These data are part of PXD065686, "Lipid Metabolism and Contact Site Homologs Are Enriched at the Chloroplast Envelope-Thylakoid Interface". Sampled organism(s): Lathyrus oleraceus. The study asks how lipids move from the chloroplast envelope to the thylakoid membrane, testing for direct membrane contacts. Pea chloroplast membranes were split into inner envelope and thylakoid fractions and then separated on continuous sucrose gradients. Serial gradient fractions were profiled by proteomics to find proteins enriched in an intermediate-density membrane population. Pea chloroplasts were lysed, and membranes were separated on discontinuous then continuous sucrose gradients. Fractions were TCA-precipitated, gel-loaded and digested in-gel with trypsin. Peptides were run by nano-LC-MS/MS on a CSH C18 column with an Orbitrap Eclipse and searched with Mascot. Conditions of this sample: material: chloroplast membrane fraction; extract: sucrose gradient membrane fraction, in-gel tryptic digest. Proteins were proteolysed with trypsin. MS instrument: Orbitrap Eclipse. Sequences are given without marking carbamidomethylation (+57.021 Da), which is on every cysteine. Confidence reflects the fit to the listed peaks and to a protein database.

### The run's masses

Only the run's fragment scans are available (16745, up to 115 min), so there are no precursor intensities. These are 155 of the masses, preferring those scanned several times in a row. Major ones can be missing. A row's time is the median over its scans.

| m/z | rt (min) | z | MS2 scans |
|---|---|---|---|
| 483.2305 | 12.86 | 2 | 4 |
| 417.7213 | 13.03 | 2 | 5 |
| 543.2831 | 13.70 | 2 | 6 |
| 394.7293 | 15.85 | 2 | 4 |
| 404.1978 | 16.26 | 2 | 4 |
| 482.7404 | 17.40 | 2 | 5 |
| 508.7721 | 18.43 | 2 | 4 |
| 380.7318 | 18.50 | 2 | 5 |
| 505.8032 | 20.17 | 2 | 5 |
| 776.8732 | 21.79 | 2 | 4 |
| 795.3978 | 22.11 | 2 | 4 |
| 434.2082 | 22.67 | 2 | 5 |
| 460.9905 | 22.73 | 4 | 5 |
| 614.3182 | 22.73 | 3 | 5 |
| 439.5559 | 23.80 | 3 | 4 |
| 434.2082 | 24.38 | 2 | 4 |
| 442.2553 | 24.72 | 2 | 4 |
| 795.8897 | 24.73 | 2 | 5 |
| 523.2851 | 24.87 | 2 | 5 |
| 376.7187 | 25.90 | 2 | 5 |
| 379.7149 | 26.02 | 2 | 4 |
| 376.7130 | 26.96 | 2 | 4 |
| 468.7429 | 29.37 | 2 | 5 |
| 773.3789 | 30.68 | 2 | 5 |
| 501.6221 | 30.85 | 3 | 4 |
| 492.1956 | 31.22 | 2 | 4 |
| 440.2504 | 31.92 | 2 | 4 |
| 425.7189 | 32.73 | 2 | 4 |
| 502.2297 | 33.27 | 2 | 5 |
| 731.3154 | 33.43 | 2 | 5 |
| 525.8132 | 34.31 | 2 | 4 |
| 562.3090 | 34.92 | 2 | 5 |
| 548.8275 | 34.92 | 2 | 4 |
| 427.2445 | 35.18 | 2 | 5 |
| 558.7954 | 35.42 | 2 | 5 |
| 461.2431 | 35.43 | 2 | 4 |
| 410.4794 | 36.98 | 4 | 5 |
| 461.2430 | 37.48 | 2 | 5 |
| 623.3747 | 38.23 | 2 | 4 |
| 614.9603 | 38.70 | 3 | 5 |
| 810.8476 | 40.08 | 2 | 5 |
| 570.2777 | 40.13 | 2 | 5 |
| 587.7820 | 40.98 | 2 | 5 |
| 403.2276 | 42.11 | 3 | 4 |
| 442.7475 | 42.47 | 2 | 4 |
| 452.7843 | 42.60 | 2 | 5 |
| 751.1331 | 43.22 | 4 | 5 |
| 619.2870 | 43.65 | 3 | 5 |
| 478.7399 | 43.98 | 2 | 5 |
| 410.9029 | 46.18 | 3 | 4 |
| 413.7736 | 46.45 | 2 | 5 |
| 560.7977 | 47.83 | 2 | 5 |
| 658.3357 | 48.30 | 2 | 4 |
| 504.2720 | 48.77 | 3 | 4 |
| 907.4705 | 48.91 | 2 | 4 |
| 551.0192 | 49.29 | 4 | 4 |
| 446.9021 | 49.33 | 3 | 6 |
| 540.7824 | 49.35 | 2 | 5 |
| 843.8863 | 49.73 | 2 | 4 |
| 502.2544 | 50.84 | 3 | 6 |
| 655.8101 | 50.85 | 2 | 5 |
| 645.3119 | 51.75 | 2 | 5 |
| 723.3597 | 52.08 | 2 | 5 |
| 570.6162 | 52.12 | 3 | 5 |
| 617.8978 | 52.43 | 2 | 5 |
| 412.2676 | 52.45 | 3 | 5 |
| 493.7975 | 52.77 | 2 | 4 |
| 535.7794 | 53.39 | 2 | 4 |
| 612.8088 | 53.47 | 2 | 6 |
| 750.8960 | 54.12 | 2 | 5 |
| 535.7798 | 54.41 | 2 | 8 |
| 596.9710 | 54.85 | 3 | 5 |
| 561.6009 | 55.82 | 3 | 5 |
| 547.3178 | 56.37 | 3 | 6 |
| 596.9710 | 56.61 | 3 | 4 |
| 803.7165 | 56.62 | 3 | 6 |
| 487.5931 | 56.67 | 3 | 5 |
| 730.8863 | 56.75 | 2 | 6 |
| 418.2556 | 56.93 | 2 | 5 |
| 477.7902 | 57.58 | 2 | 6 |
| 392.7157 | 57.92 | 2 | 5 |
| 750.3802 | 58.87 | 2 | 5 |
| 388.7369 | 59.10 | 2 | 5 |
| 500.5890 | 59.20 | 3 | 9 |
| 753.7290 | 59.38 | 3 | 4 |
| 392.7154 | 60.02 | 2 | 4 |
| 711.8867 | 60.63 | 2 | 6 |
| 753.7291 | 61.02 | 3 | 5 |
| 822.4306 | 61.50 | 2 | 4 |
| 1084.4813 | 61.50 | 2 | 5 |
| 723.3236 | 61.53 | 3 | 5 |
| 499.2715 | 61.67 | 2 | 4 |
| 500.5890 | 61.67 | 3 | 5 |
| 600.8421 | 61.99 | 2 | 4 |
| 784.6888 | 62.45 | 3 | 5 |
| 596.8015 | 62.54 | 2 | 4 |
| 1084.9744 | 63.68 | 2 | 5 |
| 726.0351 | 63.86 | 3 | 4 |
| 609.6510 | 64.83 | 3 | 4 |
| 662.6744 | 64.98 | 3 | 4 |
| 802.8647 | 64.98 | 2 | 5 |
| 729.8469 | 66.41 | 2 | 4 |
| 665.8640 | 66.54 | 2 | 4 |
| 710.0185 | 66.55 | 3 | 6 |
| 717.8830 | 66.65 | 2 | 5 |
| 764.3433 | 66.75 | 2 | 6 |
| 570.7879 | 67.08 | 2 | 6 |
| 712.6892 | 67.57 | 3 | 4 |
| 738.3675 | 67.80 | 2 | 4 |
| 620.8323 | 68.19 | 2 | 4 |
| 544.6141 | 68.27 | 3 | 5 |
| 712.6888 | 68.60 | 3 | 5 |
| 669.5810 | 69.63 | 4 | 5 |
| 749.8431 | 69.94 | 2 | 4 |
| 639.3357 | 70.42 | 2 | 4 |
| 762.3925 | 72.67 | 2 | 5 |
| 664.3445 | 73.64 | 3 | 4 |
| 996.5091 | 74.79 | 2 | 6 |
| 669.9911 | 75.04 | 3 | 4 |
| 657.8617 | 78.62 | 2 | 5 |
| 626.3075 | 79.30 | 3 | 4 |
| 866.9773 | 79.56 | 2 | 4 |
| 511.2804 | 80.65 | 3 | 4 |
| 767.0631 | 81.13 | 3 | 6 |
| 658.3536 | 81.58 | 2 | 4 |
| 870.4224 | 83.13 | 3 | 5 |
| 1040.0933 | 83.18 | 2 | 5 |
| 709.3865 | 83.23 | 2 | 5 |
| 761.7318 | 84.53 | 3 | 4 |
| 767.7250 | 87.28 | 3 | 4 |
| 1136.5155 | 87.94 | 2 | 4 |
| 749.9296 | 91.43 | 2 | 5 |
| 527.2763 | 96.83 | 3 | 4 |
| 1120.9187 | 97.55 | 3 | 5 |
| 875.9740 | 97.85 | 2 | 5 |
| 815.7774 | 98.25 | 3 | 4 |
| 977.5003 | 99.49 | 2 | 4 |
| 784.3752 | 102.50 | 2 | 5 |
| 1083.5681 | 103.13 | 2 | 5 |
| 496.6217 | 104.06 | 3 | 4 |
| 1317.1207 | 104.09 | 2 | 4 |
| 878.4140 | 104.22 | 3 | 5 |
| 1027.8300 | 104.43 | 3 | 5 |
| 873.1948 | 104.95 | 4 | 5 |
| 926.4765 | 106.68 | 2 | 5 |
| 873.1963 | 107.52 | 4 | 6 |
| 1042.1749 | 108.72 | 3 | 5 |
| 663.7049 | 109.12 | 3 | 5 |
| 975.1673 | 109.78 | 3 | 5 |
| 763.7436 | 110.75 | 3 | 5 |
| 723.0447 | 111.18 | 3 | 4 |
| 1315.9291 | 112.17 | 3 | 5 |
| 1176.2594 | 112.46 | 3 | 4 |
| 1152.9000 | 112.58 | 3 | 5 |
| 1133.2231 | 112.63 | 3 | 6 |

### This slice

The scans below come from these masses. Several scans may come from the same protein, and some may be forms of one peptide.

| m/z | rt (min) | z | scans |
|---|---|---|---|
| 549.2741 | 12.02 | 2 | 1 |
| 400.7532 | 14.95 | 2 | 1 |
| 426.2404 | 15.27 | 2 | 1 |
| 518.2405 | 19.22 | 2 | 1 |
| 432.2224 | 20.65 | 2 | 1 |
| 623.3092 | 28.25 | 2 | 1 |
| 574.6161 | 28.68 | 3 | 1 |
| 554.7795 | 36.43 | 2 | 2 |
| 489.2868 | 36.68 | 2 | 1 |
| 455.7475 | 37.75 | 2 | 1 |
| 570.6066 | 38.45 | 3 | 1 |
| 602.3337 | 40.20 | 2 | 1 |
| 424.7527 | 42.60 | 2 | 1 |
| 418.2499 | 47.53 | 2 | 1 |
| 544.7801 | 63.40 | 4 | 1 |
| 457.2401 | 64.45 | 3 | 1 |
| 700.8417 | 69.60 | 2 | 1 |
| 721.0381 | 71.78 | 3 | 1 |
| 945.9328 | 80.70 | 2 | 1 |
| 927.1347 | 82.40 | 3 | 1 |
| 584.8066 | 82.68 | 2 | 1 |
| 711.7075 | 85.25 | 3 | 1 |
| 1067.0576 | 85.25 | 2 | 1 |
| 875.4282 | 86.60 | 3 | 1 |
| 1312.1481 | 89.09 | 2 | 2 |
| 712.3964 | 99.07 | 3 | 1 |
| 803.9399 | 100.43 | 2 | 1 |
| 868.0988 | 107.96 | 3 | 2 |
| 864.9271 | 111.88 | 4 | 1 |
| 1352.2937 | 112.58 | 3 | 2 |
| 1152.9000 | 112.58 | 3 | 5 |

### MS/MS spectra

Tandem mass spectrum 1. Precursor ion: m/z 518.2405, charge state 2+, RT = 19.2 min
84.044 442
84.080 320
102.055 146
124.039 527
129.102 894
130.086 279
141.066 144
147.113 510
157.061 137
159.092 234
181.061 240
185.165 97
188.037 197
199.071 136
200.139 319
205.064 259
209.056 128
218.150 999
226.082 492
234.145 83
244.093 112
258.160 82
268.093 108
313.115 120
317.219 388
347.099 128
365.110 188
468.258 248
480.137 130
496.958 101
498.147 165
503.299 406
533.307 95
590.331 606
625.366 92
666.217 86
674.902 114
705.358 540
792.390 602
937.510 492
ID: ENSN[Deamidated]SWVAK [99%]
Source protein: Photosystem II repair protein PSB27-H1, chloroplastic (KIW84_070972, A0A9D4VHL1)
Ion assignments: 218.150 -> y2+; 129.102 -> y1-H2O+; 590.331 -> y5+; 792.390 -> y7+; 705.358 -> y6+; 147.113 -> y1+; 226.082 -> b2-H2O+; 84.044 -> imm(E-H2O); 503.299 -> y4+; 317.219 -> y3+; 84.080 -> imm(K-NH3); 200.139 -> y2-H2O+; 130.086 -> y1-NH3+; 159.092 -> imm(W); 102.055 -> a1+; 313.115 -> b3-H2O+; 244.093 -> b2+

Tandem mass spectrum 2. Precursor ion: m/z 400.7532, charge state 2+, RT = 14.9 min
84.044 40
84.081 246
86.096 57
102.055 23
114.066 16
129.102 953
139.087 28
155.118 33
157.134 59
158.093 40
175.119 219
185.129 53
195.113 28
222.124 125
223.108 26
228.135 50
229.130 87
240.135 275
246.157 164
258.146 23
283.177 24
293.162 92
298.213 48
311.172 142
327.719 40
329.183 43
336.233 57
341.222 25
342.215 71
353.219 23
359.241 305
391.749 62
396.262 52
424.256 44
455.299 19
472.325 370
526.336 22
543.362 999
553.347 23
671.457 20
ID: EKALLAR [99%]
Source protein: Photosystem II repair protein PSB27-H1, chloroplastic (KIW84_070972, A0A9D4VHL1)
Ion assignments: 543.362 -> y5+; 472.325 -> y4+; 359.241 -> y3+; 240.135 -> b2-H2O+; 84.081 -> imm(K-NH3); 175.119 -> y1+; 246.157 -> y2+; 311.172 -> b3-H2O+; 229.130 -> y2-NH3+; 342.215 -> y3-NH3+; 391.749 -> prec-H2O++; 157.134 -> AL-CO internal; 336.233 -> y6++; 86.096 -> imm(L/I); 185.129 -> AL internal; 298.213 -> ALL internal; 424.256 -> b4-H2O+; 329.183 -> b3+; 158.093 -> y1-NH3+; 327.719 -> y6-NH3++; 84.044 -> imm(E-H2O); 258.146 -> b2+; 102.055 -> a1+; 526.336 -> y5-NH3+; 671.457 -> y6+; 455.299 -> y4-NH3+

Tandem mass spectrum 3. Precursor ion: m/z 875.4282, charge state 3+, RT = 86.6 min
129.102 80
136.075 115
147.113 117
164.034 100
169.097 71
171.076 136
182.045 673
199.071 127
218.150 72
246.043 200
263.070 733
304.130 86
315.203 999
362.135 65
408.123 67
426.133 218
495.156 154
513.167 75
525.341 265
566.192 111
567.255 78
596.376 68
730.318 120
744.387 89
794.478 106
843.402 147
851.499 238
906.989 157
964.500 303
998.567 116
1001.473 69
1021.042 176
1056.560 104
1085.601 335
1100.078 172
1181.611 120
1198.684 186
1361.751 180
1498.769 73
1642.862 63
ID: DM[Oxidation]YSALN[Deamidated]AVSGHYISFGPTAPIPAK [98%]
Source protein: Photosystem II repair protein PSB27-H1, chloroplastic (KIW84_070972, A0A9D4VHL1)
Ion assignments: 315.203 -> y3+; 263.070 -> b2+; 1085.601 -> y11+; 964.500 -> y19++; 525.341 -> y5+; 851.499 -> y9+; 426.133 -> b3+; 1198.684 -> y12+; 1361.751 -> y13+; 1021.042 -> y20++; 1100.078 -> y22++; 906.989 -> y18++; 495.156 -> b4-H2O+; 199.071 -> b2-CH4SO+; 1181.611 -> y23++; 147.113 -> y1+; 998.567 -> y10+; 136.075 -> imm(Y); 566.192 -> b5-H2O+; 794.478 -> y8+; 1056.560 -> y21++; 129.102 -> y1-H2O+; 513.167 -> b4+; 218.150 -> y2+; 169.097 -> AP internal; 596.376 -> y6+; 408.123 -> b3-H2O+; 362.135 -> b3-CH4SO+; 1642.862 -> y16+

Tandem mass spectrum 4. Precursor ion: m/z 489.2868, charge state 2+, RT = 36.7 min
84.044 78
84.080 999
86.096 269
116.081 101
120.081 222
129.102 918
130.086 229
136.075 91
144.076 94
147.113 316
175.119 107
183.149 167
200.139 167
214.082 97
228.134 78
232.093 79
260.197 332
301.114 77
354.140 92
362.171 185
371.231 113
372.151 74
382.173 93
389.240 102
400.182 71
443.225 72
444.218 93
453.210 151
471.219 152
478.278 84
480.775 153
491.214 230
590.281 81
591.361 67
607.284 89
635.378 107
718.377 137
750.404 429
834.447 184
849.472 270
ID: KVDFVEIK [99%]
Source protein: Cytochrome c biogenesis protein CcsA (ccsA, D5MAN1)
Ion assignments: 84.080 -> imm(K-NH3); 129.102 -> y1-H2O+; 750.404 -> y6+; 260.197 -> y2+; 147.113 -> y1+; 849.472 -> y7+; 86.096 -> imm(L/I); 491.214 -> DFVE internal; 130.086 -> y1-NH3+; 120.081 -> imm(F); 362.171 -> VDF internal; 480.775 -> prec-NH3++; 718.377 -> b6+; 371.231 -> y3-H2O+; 635.378 -> y5+; 389.240 -> y3+; 84.044 -> imm(E-H2O)

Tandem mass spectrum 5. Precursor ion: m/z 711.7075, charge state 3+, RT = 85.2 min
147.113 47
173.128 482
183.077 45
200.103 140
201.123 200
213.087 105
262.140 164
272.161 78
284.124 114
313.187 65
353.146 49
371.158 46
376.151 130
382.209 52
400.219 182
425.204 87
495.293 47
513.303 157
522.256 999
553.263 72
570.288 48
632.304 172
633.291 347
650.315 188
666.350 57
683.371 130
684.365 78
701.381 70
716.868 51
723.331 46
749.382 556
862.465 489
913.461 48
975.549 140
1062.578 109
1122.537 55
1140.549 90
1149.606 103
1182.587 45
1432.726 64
ID: SIAQISTPDASSLLVQPYDK [99%]
Source protein: Ribosome-recycling factor, chloroplastic (KIW84_061683, A0A9D4W348)
Ion assignments: 522.256 -> y4+; 749.382 -> y6+; 862.465 -> y7+; 173.128 -> a2+; 633.291 -> y5-NH3+; 201.123 -> b2+; 650.315 -> y5+; 400.219 -> b4+; 632.304 -> y5-H2O+; 262.140 -> y2+; 513.303 -> b5+; 975.549 -> y8+; 200.103 -> AQ internal; 683.371 -> b7-H2O+; 376.151 -> PYD internal; 284.124 -> PDA internal; 1062.578 -> y9+; 213.087 -> PD internal; 1149.606 -> y10+; 1140.549 -> b12-H2O+; 425.204 -> y3+; 272.161 -> b3+; 701.381 -> b7+; 313.187 -> IAQ internal; 1432.726 -> y13+; 382.209 -> b4-H2O+; 716.868 -> y13++; 913.461 -> b9+; 495.293 -> b5-H2O+; 147.113 -> y1+; 371.158 -> PDAS internal

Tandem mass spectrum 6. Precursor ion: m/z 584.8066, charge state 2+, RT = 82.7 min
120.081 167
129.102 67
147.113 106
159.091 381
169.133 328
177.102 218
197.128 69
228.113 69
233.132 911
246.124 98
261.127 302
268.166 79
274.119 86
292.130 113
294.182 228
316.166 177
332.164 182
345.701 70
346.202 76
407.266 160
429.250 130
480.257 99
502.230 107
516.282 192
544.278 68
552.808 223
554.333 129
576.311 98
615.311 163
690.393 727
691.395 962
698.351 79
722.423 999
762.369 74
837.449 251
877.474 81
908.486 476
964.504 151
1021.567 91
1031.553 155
ID: M[Oxidation]LADPAFLFK [99%]
Source protein: Protein RETICULATA, chloroplastic (KIW84_034296, A0A9D4Y2F9)
Ion assignments: 722.423 -> y6+; 233.132 -> a2+; 908.486 -> y8+; 261.127 -> b2+; 837.449 -> y7+; 294.182 -> y2+; 552.808 -> prec-CH4SO++; 332.164 -> b3+; 316.166 -> PAF internal; 120.081 -> imm(F); 407.266 -> y3+; 429.250 -> PAFL internal; 554.333 -> y4+; 147.113 -> y1+; 1021.567 -> y9+; 268.166 -> b3-CH4SO+; 698.351 -> b7-CH4SO+; 197.128 -> b2-CH4SO+; 129.102 -> y1-H2O+

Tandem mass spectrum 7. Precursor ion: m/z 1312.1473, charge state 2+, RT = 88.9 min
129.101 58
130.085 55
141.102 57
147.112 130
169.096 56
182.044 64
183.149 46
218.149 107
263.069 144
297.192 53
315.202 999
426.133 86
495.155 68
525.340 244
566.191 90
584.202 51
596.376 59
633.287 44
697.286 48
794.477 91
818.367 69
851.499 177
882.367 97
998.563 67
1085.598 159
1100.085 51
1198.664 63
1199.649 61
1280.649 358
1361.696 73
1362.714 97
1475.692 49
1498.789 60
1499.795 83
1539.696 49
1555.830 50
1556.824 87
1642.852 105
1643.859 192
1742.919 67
Compared with scan 3, the neutral mass is about 0.98 Da lighter. Shared peaks include that scan's y3+, y5+, y6+, y8+, y9+, y10+, y11+ and y16+.
ID: DM[Oxidation]YSALNAVSGHYISFGPTAPIPAK [99%]
Source protein: Photosystem II repair protein PSB27-H1, chloroplastic (KIW84_070972, A0A9D4VHL1)
Ion assignments: 315.202 -> y3+; 525.340 -> y5+; 1643.859 -> y16+ 13C; 851.499 -> y9+; 1085.598 -> y11+; 263.069 -> b2+; 147.112 -> y1+; 218.149 -> y2+; 1642.852 -> y16+; 882.367 -> b8+; 794.477 -> y8+; 566.191 -> b5-H2O+; 1556.824 -> y15+ 13C; 426.133 -> b3+; 818.367 -> b8-CH4SO+; 495.155 -> b4-H2O+; 998.563 -> y10+; 596.376 -> y6+; 129.101 -> y1-H2O+; 141.102 -> AP-CO internal; 169.096 -> AP internal; 130.085 -> y1-NH3+; 297.192 -> y3-H2O+; 584.202 -> b5+; 1555.830 -> y15+; 697.286 -> b6+; 633.287 -> b6-CH4SO+

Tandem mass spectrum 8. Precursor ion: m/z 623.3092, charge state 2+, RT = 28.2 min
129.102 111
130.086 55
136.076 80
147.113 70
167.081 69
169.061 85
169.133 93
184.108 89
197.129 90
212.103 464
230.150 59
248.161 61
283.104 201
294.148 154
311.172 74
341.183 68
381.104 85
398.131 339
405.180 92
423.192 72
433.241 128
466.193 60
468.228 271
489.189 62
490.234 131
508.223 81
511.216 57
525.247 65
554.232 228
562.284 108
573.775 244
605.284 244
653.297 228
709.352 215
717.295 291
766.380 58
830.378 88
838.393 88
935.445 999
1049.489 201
ID: VPNPEFEGQTK [99%]
Source protein: DNA gyrase subunit B (KIW84_032669, A0A9D4XYK5)
Ion assignments: 935.445 -> y8+; 212.103 -> PN internal; 468.228 -> y8++; 573.775 -> y10++; 709.352 -> y6+; 1049.489 -> y9+; 294.148 -> b3-NH3+; 433.241 -> y4+; 129.102 -> y1-H2O+; 562.284 -> y5+; 169.133 -> a2+; 197.129 -> b2+; 184.108 -> PN-CO internal; 838.393 -> y7+; 311.172 -> b3+; 147.113 -> y1+; 525.247 -> y9++; 248.161 -> y2+; 230.150 -> y2-H2O+; 130.086 -> y1-NH3+

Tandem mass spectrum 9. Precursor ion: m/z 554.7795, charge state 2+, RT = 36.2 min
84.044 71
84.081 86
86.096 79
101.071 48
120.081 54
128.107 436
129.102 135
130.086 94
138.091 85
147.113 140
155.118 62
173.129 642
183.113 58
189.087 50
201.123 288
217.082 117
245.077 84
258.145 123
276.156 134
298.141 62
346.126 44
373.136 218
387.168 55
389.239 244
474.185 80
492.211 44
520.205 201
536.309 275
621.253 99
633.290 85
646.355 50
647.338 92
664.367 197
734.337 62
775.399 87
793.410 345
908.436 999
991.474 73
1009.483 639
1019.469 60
ID: VTDEQFLEK [99%]
Source protein: Uncharacterized protein (KIW84_061211, A0A9D5A426)
Ion assignments: 908.436 -> y7+; 173.129 -> a2+; 1009.483 -> y8+; 793.410 -> y6+; 201.123 -> b2+; 536.309 -> y4+; 389.239 -> y3+; 373.136 -> DEQ internal; 520.205 -> DEQF internal; 664.367 -> y5+; 147.113 -> y1+; 129.102 -> y1-H2O+; 276.156 -> y2+; 258.145 -> y2-H2O+; 217.082 -> TD internal; 130.086 -> y1-NH3+; 647.338 -> y5-NH3+; 775.399 -> y6-H2O+; 84.081 -> imm(K-NH3); 245.077 -> DE internal; 474.185 -> TDEQ internal; 86.096 -> imm(L/I); 991.474 -> y8-H2O+; 84.044 -> imm(E-H2O); 298.141 -> b3-H2O+; 183.113 -> b2-H2O+; 120.081 -> imm(F); 189.087 -> TD-CO internal; 646.355 -> y5-H2O+; 101.071 -> imm(Q); 346.126 -> TDE internal

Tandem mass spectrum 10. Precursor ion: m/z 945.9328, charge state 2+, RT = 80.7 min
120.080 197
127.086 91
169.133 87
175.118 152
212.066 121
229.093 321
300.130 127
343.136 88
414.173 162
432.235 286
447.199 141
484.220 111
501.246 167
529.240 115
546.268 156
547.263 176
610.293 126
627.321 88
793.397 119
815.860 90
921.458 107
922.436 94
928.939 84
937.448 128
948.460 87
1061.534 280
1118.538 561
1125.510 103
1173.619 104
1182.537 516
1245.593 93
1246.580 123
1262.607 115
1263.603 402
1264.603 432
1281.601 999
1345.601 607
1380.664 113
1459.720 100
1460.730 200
ID: FANNVYGGM[Oxidation]QFVDWAR [99%]
Source protein: Protein RETICULATA, chloroplastic (KIW84_034296, A0A9D4Y2F9)
Ion assignments: 1281.601 -> y11-CH4SO+; 1345.601 -> y11+; 1118.538 -> y10-CH4SO+; 1182.537 -> y10+; 432.235 -> y3+; 120.080 -> imm(F); 547.263 -> y4+; 546.268 -> b5+; 175.118 -> y1+; 447.199 -> b4+; 300.130 -> ANN internal; 793.397 -> y6+; 529.240 -> b5-NH3+; 1380.664 -> y12-CH4SO+; 921.458 -> y7+; 1125.510 -> y9+

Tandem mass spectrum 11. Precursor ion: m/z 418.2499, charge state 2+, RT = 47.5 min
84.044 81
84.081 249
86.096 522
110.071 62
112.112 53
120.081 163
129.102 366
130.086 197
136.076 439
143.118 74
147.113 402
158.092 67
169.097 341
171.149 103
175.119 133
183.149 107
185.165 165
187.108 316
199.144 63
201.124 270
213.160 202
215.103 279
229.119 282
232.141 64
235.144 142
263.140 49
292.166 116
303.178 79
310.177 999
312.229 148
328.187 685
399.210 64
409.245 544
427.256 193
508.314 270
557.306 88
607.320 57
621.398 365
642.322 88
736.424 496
ID: VDLVVYK [99%]
Source protein: Swr complex subunit (KIW84_064371, A0A9D5AAZ8)
Ion assignments: 310.177 -> y2+; 328.187 -> b3+; 409.245 -> y3+; 86.096 -> imm(L/I); 736.424 -> y6+; 136.076 -> imm(Y); 147.113 -> y1+; 129.102 -> y1-H2O+; 621.398 -> y5+; 187.108 -> a2+; 229.119 -> DL internal; 215.103 -> b2+; 508.314 -> y4+; 201.124 -> DL-CO internal; 84.081 -> imm(K-NH3); 213.160 -> LV internal; 130.086 -> y1-NH3+; 427.256 -> b4+; 185.165 -> LV-CO internal; 312.229 -> LVV internal; 235.144 -> VY-CO internal; 292.166 -> y2-H2O+; 171.149 -> VV-CO internal; 199.144 -> VV internal; 263.140 -> VY internal

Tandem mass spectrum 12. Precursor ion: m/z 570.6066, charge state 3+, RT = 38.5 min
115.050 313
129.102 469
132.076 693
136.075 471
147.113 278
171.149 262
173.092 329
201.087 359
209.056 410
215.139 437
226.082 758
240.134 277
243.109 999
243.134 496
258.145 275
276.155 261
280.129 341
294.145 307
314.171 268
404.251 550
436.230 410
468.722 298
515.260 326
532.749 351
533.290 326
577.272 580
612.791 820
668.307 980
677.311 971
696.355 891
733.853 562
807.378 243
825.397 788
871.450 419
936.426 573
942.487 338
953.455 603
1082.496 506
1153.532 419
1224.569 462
ID: unknown
Several fragments fit a peptide of similar m/z: NQIEAAEQEYEKEK (3+, m/z 570.27): 147.113 -> y1+; 243.109 -> b2+; 276.155 -> y2+; 404.251 -> y3+; 533.290 -> y4+; 696.355 -> y5+; 825.397 -> y6+; 953.455 -> y7+; 1082.496 -> y8+; 1153.532 -> y9+; 1224.569 -> y10+

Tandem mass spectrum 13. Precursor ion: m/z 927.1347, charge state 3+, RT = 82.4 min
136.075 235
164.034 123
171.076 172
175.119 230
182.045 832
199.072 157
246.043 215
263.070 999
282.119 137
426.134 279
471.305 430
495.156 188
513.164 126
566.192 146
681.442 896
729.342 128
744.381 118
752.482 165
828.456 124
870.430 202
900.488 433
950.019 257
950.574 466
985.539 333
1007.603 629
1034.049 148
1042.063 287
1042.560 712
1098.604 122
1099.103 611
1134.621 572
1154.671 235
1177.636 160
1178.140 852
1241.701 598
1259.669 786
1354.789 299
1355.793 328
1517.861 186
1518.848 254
Relative to scan 7, the neutral mass is about 156.10 Da heavier. Shared peaks include scan 7's b2+ and b3+. Moved by the same mass: scan 7's y3+ to 471.305 (y4+ here), y5+ to 681.442 (y6+ here), y6+ to 752.482 (y7+ here), y8+ to 950.574 (y9+ here), y9+ to 1007.603 (y10+ here).
ID: DM[Oxidation]YSALNAVSGHYISFGPTAPIPAKR [99%]
Source protein: Photosystem II repair protein PSB27-H1, chloroplastic (KIW84_070972, A0A9D4VHL1)
Ion assignments: 263.070 -> b2+; 681.442 -> y6+; 1007.603 -> y10+; 1241.701 -> y12+; 950.574 -> y9+; 471.305 -> y4+; 1355.793 -> y13+ 13C; 1354.789 -> y13+; 1042.063 -> y20++; 426.134 -> b3+; 136.075 -> imm(Y); 1154.671 -> y11+; 175.119 -> y1+; 495.156 -> b4-H2O+; 1517.861 -> y14+; 752.482 -> y7+; 1177.636 -> y23++; 199.072 -> b2-CH4SO+; 566.192 -> b5-H2O+; 282.119 -> SGH internal; 513.164 -> b4+; 1098.604 -> y21++

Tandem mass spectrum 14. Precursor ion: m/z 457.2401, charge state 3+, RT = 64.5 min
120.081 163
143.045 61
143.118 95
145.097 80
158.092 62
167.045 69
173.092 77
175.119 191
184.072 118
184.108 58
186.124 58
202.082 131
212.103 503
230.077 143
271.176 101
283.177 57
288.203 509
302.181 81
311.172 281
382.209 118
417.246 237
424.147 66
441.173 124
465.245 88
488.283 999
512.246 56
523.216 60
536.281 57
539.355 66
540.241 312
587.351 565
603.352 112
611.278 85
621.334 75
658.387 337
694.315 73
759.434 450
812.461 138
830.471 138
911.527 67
ID: NDPNVATAVAELR [99%]
Source protein: Photosystem II repair protein PSB27-H1, chloroplastic (KIW84_070972, A0A9D4VHL1)
Ion assignments: 488.283 -> y4+; 587.351 -> y5+; 288.203 -> y2+; 212.103 -> PN internal; 759.434 -> y7+; 658.387 -> y6+; 540.241 -> b5+; 311.172 -> PNV internal; 417.246 -> y3+; 175.119 -> y1+; 230.077 -> b2+; 830.471 -> y8+; 812.461 -> y8-H2O+; 202.082 -> a2+; 441.173 -> b4+; 382.209 -> PNVA internal; 271.176 -> y2-NH3+; 611.278 -> b6+; 145.097 -> AT-CO internal; 173.092 -> AT internal; 694.315 -> b7-H2O+; 911.527 -> y9-H2O+; 424.147 -> b4-NH3+; 158.092 -> y1-NH3+; 523.216 -> b5-NH3+; 184.108 -> PN-CO internal; 512.246 -> a5+

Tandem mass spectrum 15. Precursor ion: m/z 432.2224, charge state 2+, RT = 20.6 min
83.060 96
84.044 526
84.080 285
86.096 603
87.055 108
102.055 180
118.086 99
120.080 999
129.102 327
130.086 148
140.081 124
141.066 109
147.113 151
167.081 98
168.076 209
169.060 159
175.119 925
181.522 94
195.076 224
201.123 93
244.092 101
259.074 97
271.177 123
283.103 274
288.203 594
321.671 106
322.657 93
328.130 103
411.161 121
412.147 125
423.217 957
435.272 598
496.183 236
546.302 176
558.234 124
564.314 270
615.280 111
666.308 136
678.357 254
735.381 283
ID: QGNEFIR [99%]
Source protein: Chlorophyll a-b binding protein 215, chloroplastic (CAB215, P27520)
Ion assignments: 120.080 -> imm(F); 423.217 -> prec-H2O++; 175.119 -> y1+; 86.096 -> imm(L/I); 435.272 -> y3+; 288.203 -> y2+; 84.044 -> imm(E-H2O); 735.381 -> y6+; 283.103 -> b3-NH3+; 564.314 -> y4+; 678.357 -> y5+; 168.076 -> b2-H2O+; 102.055 -> imm(E); 546.302 -> y4-H2O+; 169.060 -> b2-NH3+; 412.147 -> b4-NH3+; 558.234 -> b5-H2O+; 271.177 -> y2-NH3+; 411.161 -> b4-H2O+; 87.055 -> imm(N); 244.092 -> NE internal

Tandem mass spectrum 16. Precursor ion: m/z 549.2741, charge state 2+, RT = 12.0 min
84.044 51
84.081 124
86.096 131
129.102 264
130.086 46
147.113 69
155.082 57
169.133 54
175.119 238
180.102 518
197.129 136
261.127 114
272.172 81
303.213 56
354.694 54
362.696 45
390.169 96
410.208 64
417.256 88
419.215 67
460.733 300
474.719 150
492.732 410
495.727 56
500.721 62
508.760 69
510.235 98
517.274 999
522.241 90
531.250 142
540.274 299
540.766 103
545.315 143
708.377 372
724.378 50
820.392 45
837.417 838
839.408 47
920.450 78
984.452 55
ID: LM[Oxidation]EYQNKR [99%]
Source protein: Ferritin (KIW84_021039, A0A9D4Y7B2)
Ion assignments: 517.274 -> prec-CH4SO++; 837.417 -> y6+; 492.732 -> y7++; 708.377 -> y5+; 460.733 -> y7-CH4SO++; 540.274 -> prec-H2O++; 175.119 -> y1+; 545.315 -> y4+; 197.129 -> b2-CH4SO+; 86.096 -> imm(L/I); 84.081 -> imm(K-NH3); 261.127 -> b2+; 540.766 -> prec-NH3++; 390.169 -> b3+; 417.256 -> y3+; 419.215 -> y6++; 410.208 -> y6-H2O++; 303.213 -> y2+; 984.452 -> y7+; 354.694 -> y5++; 84.044 -> imm(E-H2O); 820.392 -> y6-NH3+

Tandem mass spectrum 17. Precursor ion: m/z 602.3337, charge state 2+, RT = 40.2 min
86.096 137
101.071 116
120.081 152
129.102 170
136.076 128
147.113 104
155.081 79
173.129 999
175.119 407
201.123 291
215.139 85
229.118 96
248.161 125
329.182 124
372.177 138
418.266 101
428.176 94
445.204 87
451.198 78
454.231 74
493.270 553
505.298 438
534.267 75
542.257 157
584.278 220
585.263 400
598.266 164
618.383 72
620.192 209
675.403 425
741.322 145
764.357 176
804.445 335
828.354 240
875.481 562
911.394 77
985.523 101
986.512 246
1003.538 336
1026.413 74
ID: TVQAEGISGLTK [99%]
Source protein: Protein RETICULATA-RELATED 6 (KIW84_053833, A0A9D5AHH4)
Ion assignments: 173.129 -> a2+; 875.481 -> y9+; 493.270 -> y10-H2O++; 505.298 -> y5+; 675.403 -> y7+; 1003.538 -> y10+; 804.445 -> y8+; 201.123 -> b2+; 986.512 -> y10-NH3+; 129.102 -> y1-H2O+; 86.096 -> imm(L/I); 248.161 -> y2+; 329.182 -> b3+; 101.071 -> imm(Q); 147.113 -> y1+; 985.523 -> y10-H2O+; 418.266 -> y4+; 215.139 -> LT internal; 618.383 -> y6+

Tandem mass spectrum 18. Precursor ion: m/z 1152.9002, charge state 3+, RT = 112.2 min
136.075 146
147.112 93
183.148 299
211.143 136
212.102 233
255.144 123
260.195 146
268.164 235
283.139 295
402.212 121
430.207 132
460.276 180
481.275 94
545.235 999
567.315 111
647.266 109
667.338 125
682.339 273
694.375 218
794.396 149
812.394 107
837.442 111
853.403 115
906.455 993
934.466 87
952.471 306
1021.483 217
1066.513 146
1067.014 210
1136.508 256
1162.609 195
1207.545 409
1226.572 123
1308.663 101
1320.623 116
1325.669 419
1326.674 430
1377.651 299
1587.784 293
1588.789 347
ID: VGGGPLGEGLDPLYPGGAFDPLGLADDPDSFAELK [99%]
Source protein: Chlorophyll a-b binding protein 215, chloroplastic (CAB215, P27520)
Ion assignments: 545.235 -> PGGAFD internal; 906.455 -> y8+; 1326.674 -> b14+ 13C; 1325.669 -> b14+; 1207.545 -> y11+; 1588.789 -> y15+ 13C; 952.471 -> b11+; 183.148 -> PL-CO internal; 1377.651 -> y13+; 283.139 -> PGGA internal; 1587.784 -> y15+; 1136.508 -> y10+; 268.164 -> GPL internal; 212.102 -> GGP internal; 694.375 -> y6+; 1021.483 -> y9+; 1067.014 -> y21++ 13C; 1162.609 -> b13+; 460.276 -> y4+; 794.396 -> y15++; 1066.513 -> y21++; 260.195 -> y2+; 136.075 -> imm(Y); 211.143 -> PL internal; 430.207 -> PGGAF internal; 667.338 -> b8+; 1320.623 -> y12+; 567.315 -> PLGEGL internal; 837.442 -> b10+; 647.266 -> PDSFAE internal; 481.275 -> b6+; 147.112 -> y1+; 934.466 -> b11-H2O+

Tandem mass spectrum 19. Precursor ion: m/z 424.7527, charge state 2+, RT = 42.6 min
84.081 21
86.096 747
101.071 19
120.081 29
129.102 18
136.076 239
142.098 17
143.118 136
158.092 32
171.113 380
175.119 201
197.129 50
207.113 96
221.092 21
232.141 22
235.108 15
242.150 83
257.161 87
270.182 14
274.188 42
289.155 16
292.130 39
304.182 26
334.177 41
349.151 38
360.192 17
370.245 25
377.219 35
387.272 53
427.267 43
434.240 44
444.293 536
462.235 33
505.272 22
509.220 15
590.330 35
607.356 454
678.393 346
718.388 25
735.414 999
ID: LGAYGLVR [99%]
Source protein: NAD(P)H-quinone oxidoreductase chain 4, chloroplastic (ndhD, A0A6M4EEK0)
Ion assignments: 735.414 -> y7+; 86.096 -> imm(L/I); 444.293 -> y4+; 607.356 -> y5+; 171.113 -> b2+; 678.393 -> y6+; 136.076 -> imm(Y); 175.119 -> y1+; 143.118 -> a2+; 207.113 -> AY-CO internal; 257.161 -> y2-NH3+; 242.150 -> b3+; 387.272 -> y3+; 434.240 -> a5+; 427.267 -> y4-NH3+; 274.188 -> y2+; 334.177 -> YGL internal; 292.130 -> GAY internal; 349.151 -> GAYG internal; 590.330 -> y5-NH3+; 462.235 -> b5+; 158.092 -> y1-NH3+; 304.182 -> y5++; 370.245 -> y3-NH3+; 718.388 -> y7-NH3+; 221.092 -> YG internal; 235.108 -> AY internal; 270.182 -> GLV internal

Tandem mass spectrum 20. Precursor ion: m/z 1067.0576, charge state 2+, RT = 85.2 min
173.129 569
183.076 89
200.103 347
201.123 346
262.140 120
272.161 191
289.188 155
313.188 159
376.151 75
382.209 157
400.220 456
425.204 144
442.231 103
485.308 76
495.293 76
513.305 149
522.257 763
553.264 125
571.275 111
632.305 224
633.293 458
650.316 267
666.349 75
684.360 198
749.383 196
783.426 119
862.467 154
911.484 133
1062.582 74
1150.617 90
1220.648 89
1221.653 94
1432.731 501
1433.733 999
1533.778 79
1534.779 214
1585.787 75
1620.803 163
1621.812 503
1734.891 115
Same neutral mass as scan 5, at another charge and at about the same time. The peaks in common include that scan's y2+, y3+, y4+, y5+, y6+, y7+, y9+ and y13+.
ID: SIAQISTPDASSLLVQPYDK [99%]
Source protein: Ribosome-recycling factor, chloroplastic (KIW84_061683, A0A9D4W348)
Ion assignments: 522.257 -> y4+; 173.129 -> a2+; 1432.731 -> y13+; 633.293 -> y5-NH3+; 400.220 -> b4+; 200.103 -> AQ internal; 201.123 -> b2+; 650.316 -> y5+; 632.305 -> y5-H2O+; 684.360 -> b7-NH3+; 749.383 -> y6+; 272.161 -> b3+; 1620.803 -> y15+; 313.188 -> IAQ internal; 382.209 -> b4-H2O+; 862.467 -> y7+; 513.305 -> b5+; 425.204 -> y3+; 262.140 -> y2+; 571.275 -> PDASSL internal; 1221.653 -> y11+ 13C; 1220.648 -> y11+; 1533.778 -> y14+; 495.293 -> b5-H2O+; 485.308 -> a5+; 376.151 -> PYD internal; 1062.582 -> y9+

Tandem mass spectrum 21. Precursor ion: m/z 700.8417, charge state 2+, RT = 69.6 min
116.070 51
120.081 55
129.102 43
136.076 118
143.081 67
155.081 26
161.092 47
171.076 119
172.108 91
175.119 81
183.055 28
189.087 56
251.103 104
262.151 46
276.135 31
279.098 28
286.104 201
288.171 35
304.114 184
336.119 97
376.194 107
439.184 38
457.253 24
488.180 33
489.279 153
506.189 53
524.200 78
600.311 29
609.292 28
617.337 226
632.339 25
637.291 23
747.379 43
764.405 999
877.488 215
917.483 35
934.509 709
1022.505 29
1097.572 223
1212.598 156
ID: none found

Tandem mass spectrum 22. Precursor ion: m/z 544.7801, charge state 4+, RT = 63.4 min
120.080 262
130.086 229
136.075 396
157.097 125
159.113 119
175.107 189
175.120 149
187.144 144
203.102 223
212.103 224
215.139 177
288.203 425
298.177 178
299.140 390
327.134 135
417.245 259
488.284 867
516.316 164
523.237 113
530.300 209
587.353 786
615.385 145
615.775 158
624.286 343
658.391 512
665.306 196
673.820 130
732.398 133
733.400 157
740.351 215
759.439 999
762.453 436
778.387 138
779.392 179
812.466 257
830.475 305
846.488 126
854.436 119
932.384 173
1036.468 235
Against scan 14, this peptide measures about 806.39 Da heavier. Shared peaks include that scan's y1+, y2+, y3+, y4+, y5+, y6+, y7+ and y8+. Moved by the same mass: that scan's b2+ to 1036.468 (b9+ here).
ID: TTITM[Oxidation]DKNDPNVATAVAELR [99%]
Source protein: Photosystem II repair protein PSB27-H1, chloroplastic (KIW84_070972, A0A9D4VHL1)
Ion assignments: 759.439 -> y7+; 488.284 -> y4+; 587.353 -> y5+; 658.391 -> y6+; 288.203 -> y2+; 624.286 -> b11++; 830.475 -> y8+; 417.245 -> y3+; 812.466 -> y8-H2O+; 1036.468 -> b9+; 212.103 -> PN internal; 203.102 -> b2+; 665.306 -> b12-NH3++; 175.107 -> a2+; 298.177 -> b3-H2O+; 215.139 -> TI internal; 615.775 -> b11-NH3++; 175.120 -> y1+; 187.144 -> TI-CO internal; 673.820 -> b12++

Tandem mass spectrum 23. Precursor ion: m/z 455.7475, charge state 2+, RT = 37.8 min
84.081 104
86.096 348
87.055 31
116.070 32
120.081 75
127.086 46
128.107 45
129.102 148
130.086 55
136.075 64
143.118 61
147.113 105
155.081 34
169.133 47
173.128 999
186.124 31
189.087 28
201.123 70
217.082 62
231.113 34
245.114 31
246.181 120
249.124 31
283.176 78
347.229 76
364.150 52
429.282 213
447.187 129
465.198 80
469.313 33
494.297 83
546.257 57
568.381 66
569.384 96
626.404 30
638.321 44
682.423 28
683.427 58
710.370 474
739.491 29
ID: SISEFTVK [99%]
Source protein: Glutathione peroxidase (KIW84_032241, A0A9D5B1M3)
Ion assignments: 173.128 -> a2+; 710.370 -> y6+; 86.096 -> imm(L/I); 129.102 -> y1-H2O+; 246.181 -> y2+; 147.113 -> y1+; 84.081 -> imm(K-NH3); 494.297 -> y4+; 465.198 -> SEFT internal; 347.229 -> y3+; 120.081 -> imm(F); 201.123 -> b2+; 217.082 -> SE internal; 546.257 -> b5-H2O+; 130.086 -> y1-NH3+; 364.150 -> SEF internal; 231.113 -> FT-H2O internal; 249.124 -> FT internal; 189.087 -> SE-CO internal
Another precursor seems to contribute: KNILVIGPVPGKK (3+, m/z 454.97): 429.282 -> y4+; 469.313 -> b4+; 568.381 -> b5+; 682.423 -> y7+

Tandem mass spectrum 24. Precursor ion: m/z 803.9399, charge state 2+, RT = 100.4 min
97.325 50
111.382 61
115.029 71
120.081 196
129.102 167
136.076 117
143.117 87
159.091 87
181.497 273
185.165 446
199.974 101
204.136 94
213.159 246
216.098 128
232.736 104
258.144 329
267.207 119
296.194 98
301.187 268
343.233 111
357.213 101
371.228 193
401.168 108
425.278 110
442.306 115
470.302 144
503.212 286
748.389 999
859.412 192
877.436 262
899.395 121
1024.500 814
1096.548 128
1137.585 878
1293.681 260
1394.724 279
ID: VLTGVLFEPFEEVK [99%]
Source protein: a variant or close relative of Ferritin (KIW84_021039, A0A9D4Y7B2)
Ion assignments: 748.389 -> y6+; 1137.585 -> y9+; 1024.500 -> y8+; 185.165 -> a2+; 258.144 -> TGV internal; 503.212 -> EPFE internal; 1394.724 -> y12+; 877.436 -> y7+; 1293.681 -> y11+; 213.159 -> b2+; 120.081 -> imm(F); 371.228 -> b4+; 859.412 -> y7-H2O+; 129.102 -> y1-H2O+; 470.302 -> b5+; 442.306 -> a5+; 343.233 -> a4+; 357.213 -> y3-H2O+; 296.194 -> b3-H2O+

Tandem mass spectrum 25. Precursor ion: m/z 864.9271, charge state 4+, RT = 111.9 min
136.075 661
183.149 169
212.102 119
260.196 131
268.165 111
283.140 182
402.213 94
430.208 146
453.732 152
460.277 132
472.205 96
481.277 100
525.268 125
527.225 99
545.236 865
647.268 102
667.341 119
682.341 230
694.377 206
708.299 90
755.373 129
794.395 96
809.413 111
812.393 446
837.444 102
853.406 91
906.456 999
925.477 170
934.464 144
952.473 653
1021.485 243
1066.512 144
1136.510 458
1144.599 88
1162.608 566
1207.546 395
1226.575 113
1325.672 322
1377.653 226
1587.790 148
Same neutral mass as scan 18, at another charge and at about the same time. Shared peaks include scan 18's y8+, y9+, y10+, y11+, y13+, y15+, y15++ and y21++.
ID: VGGGPLGEGLDPLYPGGAFDPLGLADDPDSFAELK [90%]
Source protein: Chlorophyll a-b binding protein 215, chloroplastic (CAB215, P27520)
Ion assignments: 906.456 -> y8+; 545.236 -> PGGAFD internal; 136.075 -> imm(Y); 952.473 -> b11+; 1162.608 -> b13+; 1136.510 -> y10+; 1207.546 -> y11+; 1325.672 -> b14+; 1021.485 -> y9+; 1377.653 -> y13+; 694.377 -> y6+; 283.140 -> PGGA internal; 453.732 -> y8++; 1587.790 -> y15+; 430.208 -> PGGAF internal; 934.464 -> b11-H2O+; 1066.512 -> y21++; 460.277 -> y4+; 260.196 -> y2+; 667.341 -> b8+; 212.102 -> GGP internal; 268.165 -> GPL internal; 647.268 -> PDSFAE internal; 837.444 -> b10+; 481.277 -> b6+; 794.395 -> y15++; 1144.599 -> b13-H2O+

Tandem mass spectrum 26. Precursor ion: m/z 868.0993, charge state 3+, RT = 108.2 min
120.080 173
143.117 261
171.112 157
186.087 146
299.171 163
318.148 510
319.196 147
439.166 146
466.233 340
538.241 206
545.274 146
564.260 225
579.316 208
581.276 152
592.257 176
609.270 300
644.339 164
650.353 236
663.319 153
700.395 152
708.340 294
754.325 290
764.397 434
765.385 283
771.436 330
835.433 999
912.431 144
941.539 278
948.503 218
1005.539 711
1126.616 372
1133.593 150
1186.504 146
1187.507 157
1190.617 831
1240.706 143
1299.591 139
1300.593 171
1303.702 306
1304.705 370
ID: GIM[Oxidation]YGAVGFGCGIIGQGIANAIM[Oxidation]TAK [99%]
Source protein: Protein RETICULATA, chloroplastic (KIW84_034296, A0A9D4Y2F9)
Ion assignments: 835.433 -> y8+; 1190.617 -> y12+; 1005.539 -> y10+; 318.148 -> b3+; 764.397 -> y7+; 1126.616 -> y12-CH4SO+; 1304.705 -> y13+ 13C; 466.233 -> y4+; 771.436 -> y8-CH4SO+; 1303.702 -> y13+; 609.270 -> b6+; 708.340 -> b7+; 941.539 -> y10-CH4SO+; 143.117 -> a2+; 650.353 -> y6+; 579.316 -> y5+; 120.080 -> imm(F); 1300.593 -> b13+ 13C; 644.339 -> b7-CH4SO+; 299.171 -> IGQ internal; 1187.507 -> b12+ 13C; 171.112 -> b2+; 700.395 -> y7-CH4SO+; 581.276 -> a6+; 1133.593 -> y11+; 319.196 -> y3+; 186.087 -> GQ internal; 439.166 -> M[Oxidation]YGA internal; 1186.504 -> b12+; 545.274 -> b6-CH4SO+; 912.431 -> b9+; 1299.591 -> b13+

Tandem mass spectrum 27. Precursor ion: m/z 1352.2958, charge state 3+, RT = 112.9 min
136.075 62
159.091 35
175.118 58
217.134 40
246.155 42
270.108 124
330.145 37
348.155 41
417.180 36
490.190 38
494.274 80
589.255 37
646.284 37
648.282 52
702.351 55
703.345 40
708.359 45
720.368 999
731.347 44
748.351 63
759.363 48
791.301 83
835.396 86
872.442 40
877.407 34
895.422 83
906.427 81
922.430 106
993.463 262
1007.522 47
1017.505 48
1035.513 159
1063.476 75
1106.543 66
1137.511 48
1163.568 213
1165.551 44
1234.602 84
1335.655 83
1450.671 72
ID: YLGPFSEQIPSYLTGEFPGDYGWDTAGLSADPETFAR [90%]
Source protein: Chlorophyll a-b binding protein 215, chloroplastic (CAB215, P27520)
Ion assignments: 720.368 -> y6+; 993.463 -> y9+; 1163.568 -> y11+; 1035.513 -> b9+; 270.108 -> PGD internal; 922.430 -> b8+; 835.396 -> y7+; 1234.602 -> y12+; 1335.655 -> y13+; 906.427 -> y8+; 494.274 -> y4+; 1063.476 -> y20++; 1450.671 -> y14+; 1106.543 -> y10+; 136.075 -> imm(Y); 175.118 -> y1+; 702.351 -> y6-H2O+; 1017.505 -> b9-H2O+; 1007.522 -> a9+; 246.155 -> y2+; 348.155 -> PSY internal; 703.345 -> y6-NH3+; 490.190 -> PGDYG internal; 330.145 -> PSY-H2O internal; 159.091 -> imm(W)

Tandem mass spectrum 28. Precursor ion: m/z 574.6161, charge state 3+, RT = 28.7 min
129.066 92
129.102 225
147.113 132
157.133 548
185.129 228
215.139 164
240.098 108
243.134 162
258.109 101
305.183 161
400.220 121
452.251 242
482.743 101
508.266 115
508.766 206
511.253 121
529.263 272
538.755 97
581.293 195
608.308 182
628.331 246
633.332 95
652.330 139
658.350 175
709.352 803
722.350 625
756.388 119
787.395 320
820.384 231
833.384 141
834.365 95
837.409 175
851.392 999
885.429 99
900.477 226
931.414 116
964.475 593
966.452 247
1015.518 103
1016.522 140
ID: GKDVEVQEQGAEFSAK [99%]
Source protein: Aquaporin PIP2-7 (PIP2-2, W0M6C5)
Ion assignments: 709.352 -> y7+; 529.263 -> b5+; 966.452 -> y9+; 628.331 -> b6+; 452.251 -> y4+; 820.384 -> y8-NH3+; 129.102 -> y1-H2O+; 581.293 -> y5+; 837.409 -> y8+; 305.183 -> y3+; 652.330 -> y6+; 147.113 -> y1+; 511.253 -> b5-H2O+; 400.220 -> b4+; 756.388 -> b7+; 240.098 -> GAE-H2O internal; 258.109 -> GAE internal; 885.429 -> b8+; 538.755 -> y10-H2O++

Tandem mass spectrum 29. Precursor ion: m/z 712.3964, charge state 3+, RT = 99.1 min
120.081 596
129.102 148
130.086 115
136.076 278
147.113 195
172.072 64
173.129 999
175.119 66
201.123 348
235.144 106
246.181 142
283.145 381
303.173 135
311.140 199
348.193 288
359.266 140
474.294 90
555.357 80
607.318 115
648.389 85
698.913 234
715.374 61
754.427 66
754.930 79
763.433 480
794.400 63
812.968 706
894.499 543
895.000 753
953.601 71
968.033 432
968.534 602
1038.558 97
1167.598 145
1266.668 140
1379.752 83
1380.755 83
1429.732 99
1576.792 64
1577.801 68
ID: SLFYVETADRPGLLVDLVK [99%]
Source protein: ACT domain-containing protein ACR (KIW84_058391, A0A9D5APB7)
Ion assignments: 173.129 -> a2+; 895.000 -> y16++ 13C; 812.968 -> y15++; 968.534 -> y17++ 13C; 120.081 -> imm(F); 894.499 -> y16++; 763.433 -> y14++; 968.033 -> y17++; 283.145 -> FY-CO internal; 201.123 -> b2+; 348.193 -> b3+; 136.076 -> imm(Y); 698.913 -> y13++; 311.140 -> FY internal; 147.113 -> y1+; 129.102 -> y1-H2O+; 246.181 -> y2+; 359.266 -> y3+; 130.086 -> y1-NH3+; 474.294 -> y4+; 648.389 -> y12++; 555.357 -> y10++; 754.930 -> y14-H2O++ 13C; 953.601 -> y9+; 754.427 -> y14-H2O++

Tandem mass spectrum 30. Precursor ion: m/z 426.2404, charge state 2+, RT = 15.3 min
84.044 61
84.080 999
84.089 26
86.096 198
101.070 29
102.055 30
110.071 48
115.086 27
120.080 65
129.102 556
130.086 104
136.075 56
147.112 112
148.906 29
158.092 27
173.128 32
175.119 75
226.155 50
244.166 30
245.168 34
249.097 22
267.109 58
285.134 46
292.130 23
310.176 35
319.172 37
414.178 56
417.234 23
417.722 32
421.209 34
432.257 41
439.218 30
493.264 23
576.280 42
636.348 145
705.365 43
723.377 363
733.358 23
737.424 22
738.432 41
ID: KSGFLGSR [99%]
Source protein: Glutathione peroxidase (KIW84_032241, A0A9D5B1M3)
Ion assignments: 84.080 -> imm(K-NH3); 723.377 -> y7+; 86.096 -> imm(L/I); 636.348 -> y6+; 175.119 -> y1+; 120.080 -> imm(F); 705.365 -> y7-H2O+; 432.257 -> y4+; 319.172 -> y3+; 417.722 -> prec-NH3++; 158.092 -> y1-NH3+; 292.130 -> SGF internal; 417.234 -> prec-H2O++

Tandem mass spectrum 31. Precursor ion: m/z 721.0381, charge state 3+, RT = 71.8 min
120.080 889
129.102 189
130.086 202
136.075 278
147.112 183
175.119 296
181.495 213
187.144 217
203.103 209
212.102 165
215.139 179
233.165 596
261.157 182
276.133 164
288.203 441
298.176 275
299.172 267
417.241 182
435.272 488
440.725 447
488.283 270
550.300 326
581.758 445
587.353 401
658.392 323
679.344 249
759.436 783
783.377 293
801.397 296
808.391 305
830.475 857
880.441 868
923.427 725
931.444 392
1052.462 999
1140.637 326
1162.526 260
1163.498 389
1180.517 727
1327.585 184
ID: TTITMDKNDPNVATAVAELR picked at isotope +1 [99%]
Source protein: Photosystem II repair protein PSB27-H1, chloroplastic (KIW84_070972, A0A9D4VHL1)
Ion assignments: 830.475 -> y8+; 759.436 -> y7+; 288.203 -> y2+; 587.353 -> y5+; 1140.637 -> y11+; 658.392 -> y6+; 175.119 -> y1+; 298.176 -> b3-H2O+; 488.283 -> y4+; 203.103 -> b2+

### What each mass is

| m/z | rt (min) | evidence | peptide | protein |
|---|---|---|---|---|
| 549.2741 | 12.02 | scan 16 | LM[Oxidation]EYQNKR | Ferritin (A0A9D4Y7B2) |
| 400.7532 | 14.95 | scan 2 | EKALLAR | Photosystem II repair protein PSB27-H1, chloroplastic (A0A9D4VHL1) |
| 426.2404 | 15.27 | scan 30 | KSGFLGSR | Glutathione peroxidase (A0A9D5B1M3) |
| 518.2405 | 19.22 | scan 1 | ENSN[Deamidated]SWVAK | Photosystem II repair protein PSB27-H1, chloroplastic (A0A9D4VHL1) |
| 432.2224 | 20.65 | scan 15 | QGNEFIR | CAB215 |
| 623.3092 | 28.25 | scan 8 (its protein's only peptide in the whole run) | VPNPEFEGQTK | DNA gyrase subunit B (A0A9D4XYK5) (rests on one peptide) |
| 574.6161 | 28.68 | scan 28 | GKDVEVQEQGAEFSAK | PIP2-2 |
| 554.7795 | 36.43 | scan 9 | VTDEQFLEK | Uncharacterized protein (A0A9D5A426) |
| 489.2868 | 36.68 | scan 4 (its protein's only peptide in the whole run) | KVDFVEIK | ccsA (rests on one peptide) |
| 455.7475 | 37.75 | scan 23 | SISEFTVK | Glutathione peroxidase (A0A9D5B1M3) |
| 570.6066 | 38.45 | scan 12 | no label | - |
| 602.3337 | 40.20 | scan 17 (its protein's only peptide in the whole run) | TVQAEGISGLTK | Protein RETICULATA-RELATED 6 (A0A9D5AHH4) (rests on one peptide) |
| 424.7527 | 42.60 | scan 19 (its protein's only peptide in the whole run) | LGAYGLVR | ndhD (rests on one peptide) |
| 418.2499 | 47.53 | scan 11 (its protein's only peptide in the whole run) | VDLVVYK | Swr complex subunit (A0A9D5AAZ8) (rests on one peptide) |
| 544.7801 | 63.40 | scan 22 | TTITM[Oxidation]DKNDPNVATAVAELR | Photosystem II repair protein PSB27-H1, chloroplastic (A0A9D4VHL1) |
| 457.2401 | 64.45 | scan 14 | NDPNVATAVAELR | Photosystem II repair protein PSB27-H1, chloroplastic (A0A9D4VHL1) |
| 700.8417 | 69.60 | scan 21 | no label | - |
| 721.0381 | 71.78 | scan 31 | TTITMDKNDPNVATAVAELR picked at isotope +1 | Photosystem II repair protein PSB27-H1, chloroplastic (A0A9D4VHL1) |
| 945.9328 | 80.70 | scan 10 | FANNVYGGM[Oxidation]QFVDWAR | Protein RETICULATA, chloroplastic (A0A9D4Y2F9) |
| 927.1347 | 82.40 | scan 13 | DM[Oxidation]YSALNAVSGHYISFGPTAPIPAKR | Photosystem II repair protein PSB27-H1, chloroplastic (A0A9D4VHL1) |
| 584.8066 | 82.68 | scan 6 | M[Oxidation]LADPAFLFK | Protein RETICULATA, chloroplastic (A0A9D4Y2F9) |
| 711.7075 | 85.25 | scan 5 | SIAQISTPDASSLLVQPYDK | Ribosome-recycling factor, chloroplastic (A0A9D4W348) |
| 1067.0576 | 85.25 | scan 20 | SIAQISTPDASSLLVQPYDK | Ribosome-recycling factor, chloroplastic (A0A9D4W348) |
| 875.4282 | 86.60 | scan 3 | DM[Oxidation]YSALN[Deamidated]AVSGHYISFGPTAPIPAK | Photosystem II repair protein PSB27-H1, chloroplastic (A0A9D4VHL1) |
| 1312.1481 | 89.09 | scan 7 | DM[Oxidation]YSALNAVSGHYISFGPTAPIPAK | Photosystem II repair protein PSB27-H1, chloroplastic (A0A9D4VHL1) |
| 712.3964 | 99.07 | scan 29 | SLFYVETADRPGLLVDLVK | ACT domain-containing protein ACR (A0A9D5APB7) |
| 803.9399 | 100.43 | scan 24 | VLTGVLFEPFEEVK | a variant or close relative of Ferritin (A0A9D4Y7B2) |
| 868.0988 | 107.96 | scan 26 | GIM[Oxidation]YGAVGFGCGIIGQGIANAIM[Oxidation]TAK | Protein RETICULATA, chloroplastic (A0A9D4Y2F9) |
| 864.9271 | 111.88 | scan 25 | VGGGPLGEGLDPLYPGGAFDPLGLADDPDSFAELK | CAB215 |
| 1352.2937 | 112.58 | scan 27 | YLGPFSEQIPSYLTGEFPGDYGWDTAGLSADPETFAR | CAB215 |
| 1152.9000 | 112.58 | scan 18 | VGGGPLGEGLDPLYPGGAFDPLGLADDPDSFAELK | CAB215 |

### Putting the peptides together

- Scans 1, 2, 3, 7, 13, 14, 22 and 31: 6 peptides of Photosystem II repair protein PSB27-H1, chloroplastic (KIW84_070972, A0A9D4VHL1). These scans cover residues 83-111, 115-121 and 126-151 of its 170 residues.
- Scans 6, 10 and 26: 3 peptides of Protein RETICULATA, chloroplastic (KIW84_034296, A0A9D4Y2F9). These scans cover residues 225-234, 336-361 and 427-442 of its 447 residues.
- Scans 15, 18, 25 and 27: 3 peptides of Chlorophyll a-b binding protein 215, chloroplastic (CAB215, P27520). These scans cover residues 19-25, 57-93 and 176-210 of its 265 residues.
- Scans 16 and 24: 2 peptides of Ferritin (KIW84_021039, A0A9D4Y7B2) or of its close relatives.
- Scans 23 and 30: 2 peptides of Glutathione peroxidase (KIW84_032241, A0A9D5B1M3). These scans cover residues 11-18 and 123-130 of its 170 residues.